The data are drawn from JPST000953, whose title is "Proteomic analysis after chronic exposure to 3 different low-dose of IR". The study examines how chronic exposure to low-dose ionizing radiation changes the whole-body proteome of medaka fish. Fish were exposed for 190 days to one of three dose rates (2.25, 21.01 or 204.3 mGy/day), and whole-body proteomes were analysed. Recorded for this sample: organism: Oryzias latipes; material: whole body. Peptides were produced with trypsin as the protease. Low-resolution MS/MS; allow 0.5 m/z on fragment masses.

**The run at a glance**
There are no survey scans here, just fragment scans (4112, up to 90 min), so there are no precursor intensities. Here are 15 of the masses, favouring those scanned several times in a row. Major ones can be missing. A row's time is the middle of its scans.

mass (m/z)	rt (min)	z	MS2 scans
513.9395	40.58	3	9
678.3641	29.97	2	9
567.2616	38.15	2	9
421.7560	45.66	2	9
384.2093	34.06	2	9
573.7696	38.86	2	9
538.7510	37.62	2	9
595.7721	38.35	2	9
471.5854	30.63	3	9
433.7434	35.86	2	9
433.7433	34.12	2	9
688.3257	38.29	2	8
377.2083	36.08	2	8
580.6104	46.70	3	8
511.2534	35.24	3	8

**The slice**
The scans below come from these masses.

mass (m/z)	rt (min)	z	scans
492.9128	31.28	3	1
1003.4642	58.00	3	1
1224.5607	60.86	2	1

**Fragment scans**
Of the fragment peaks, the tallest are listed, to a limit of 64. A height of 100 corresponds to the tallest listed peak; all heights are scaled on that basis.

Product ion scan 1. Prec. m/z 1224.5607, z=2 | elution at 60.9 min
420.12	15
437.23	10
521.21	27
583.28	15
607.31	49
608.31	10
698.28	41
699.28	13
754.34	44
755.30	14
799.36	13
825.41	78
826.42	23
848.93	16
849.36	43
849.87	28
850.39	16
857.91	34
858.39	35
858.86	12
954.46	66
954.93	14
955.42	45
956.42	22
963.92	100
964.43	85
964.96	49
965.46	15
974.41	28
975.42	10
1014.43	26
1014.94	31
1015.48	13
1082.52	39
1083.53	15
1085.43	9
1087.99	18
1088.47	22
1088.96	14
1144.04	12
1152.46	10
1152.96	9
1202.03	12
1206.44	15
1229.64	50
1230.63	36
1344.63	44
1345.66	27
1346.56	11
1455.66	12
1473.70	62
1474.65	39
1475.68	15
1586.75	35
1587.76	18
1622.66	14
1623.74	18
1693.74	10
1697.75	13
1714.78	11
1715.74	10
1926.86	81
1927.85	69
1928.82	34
Matches:
1. (+42.01)-AGEFTADQIEDFKEAFGLFDR, 99%
Interpreted peaks: y3-NH3 (420.12), y3 (437.23), y5 (607.31), y5 isotope (608.31), y6 (754.34), y6 isotope (755.30), y7 (825.41), y7 isotope (826.42), y14-H2O^2+ (848.93), y14^2+ (858.39), y8 (954.46), b9 (975.42), y9 (1082.52), y9 isotope (1083.53), y10 (1229.64), y10 isotope (1230.63), y11 (1344.63), y11 isotope (1345.66), y12-H2O (1455.66), y12 (1473.70), y12 isotope (1474.65), y13 (1586.75), y13 isotope (1587.76), b14 (1623.74), y14-NH3 (1697.75), y14 (1714.78), y14 isotope (1715.74)

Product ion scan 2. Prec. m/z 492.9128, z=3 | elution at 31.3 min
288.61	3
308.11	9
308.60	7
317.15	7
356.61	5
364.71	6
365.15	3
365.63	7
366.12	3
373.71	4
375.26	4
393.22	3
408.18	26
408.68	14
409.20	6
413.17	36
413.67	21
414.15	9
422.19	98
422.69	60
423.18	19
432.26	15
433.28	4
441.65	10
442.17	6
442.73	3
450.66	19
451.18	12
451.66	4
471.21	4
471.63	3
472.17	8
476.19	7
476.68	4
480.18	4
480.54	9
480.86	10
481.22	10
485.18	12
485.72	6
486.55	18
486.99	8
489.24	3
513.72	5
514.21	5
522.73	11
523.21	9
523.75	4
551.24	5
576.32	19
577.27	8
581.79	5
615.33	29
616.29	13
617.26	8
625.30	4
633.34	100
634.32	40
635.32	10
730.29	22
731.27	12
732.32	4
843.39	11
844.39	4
Matches:
1. YDNLKPIAEEER, 80%
Interpreted peaks: y6^2+ (373.71), b3 (393.22), y7^2+ (422.19), y8^2+ (486.55), b9^2+ (522.73), y5-H2O (615.33), y5-H2O isotope (616.29), y5 (633.34), y7 (843.39)

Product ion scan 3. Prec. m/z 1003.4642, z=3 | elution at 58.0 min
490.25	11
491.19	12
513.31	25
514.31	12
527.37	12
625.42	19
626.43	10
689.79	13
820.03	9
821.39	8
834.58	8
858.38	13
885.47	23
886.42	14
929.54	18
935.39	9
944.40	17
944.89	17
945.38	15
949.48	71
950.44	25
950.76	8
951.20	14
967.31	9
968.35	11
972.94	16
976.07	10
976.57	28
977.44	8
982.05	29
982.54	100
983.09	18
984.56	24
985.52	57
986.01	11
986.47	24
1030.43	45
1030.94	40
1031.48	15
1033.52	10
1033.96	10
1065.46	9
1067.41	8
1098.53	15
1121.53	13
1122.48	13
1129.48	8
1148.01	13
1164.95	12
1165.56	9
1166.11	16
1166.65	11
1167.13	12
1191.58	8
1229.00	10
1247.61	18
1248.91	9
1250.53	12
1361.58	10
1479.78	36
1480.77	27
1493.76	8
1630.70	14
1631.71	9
Matches:
1. GTYDDYVEGLRVFDKEGN(+0.98)GTVM(+15.99)GAELR, 90%
Interpreted peaks: y5-H2O (527.37), y22^3+ (820.03), y23^3+ (858.38), b16^2+ (944.40), y9 (949.48), y9 isotope (950.44), y25^3+ (950.76), b17^2+ (972.94), b9-H2O (982.54), b18^2+ (1030.43), y19^2+ (1033.52), y20^2+ (1098.53), y11 (1121.53), y21^2+ (1148.01), y22^2+ (1229.00), y12 (1250.53), b25^2+ or y13-NH3 (1361.58), y14 (1493.76), b14 (1630.70), b14 isotope (1631.71)

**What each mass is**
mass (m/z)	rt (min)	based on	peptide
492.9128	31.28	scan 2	YDNLKPIAEEER (uncertain)
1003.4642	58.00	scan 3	GTYDDYVEGLRVFDKEGN(+0.98)GTVM(+15.99)GAELR
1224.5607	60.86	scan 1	(+42.01)-AGEFTADQIEDFKEAFGLFDR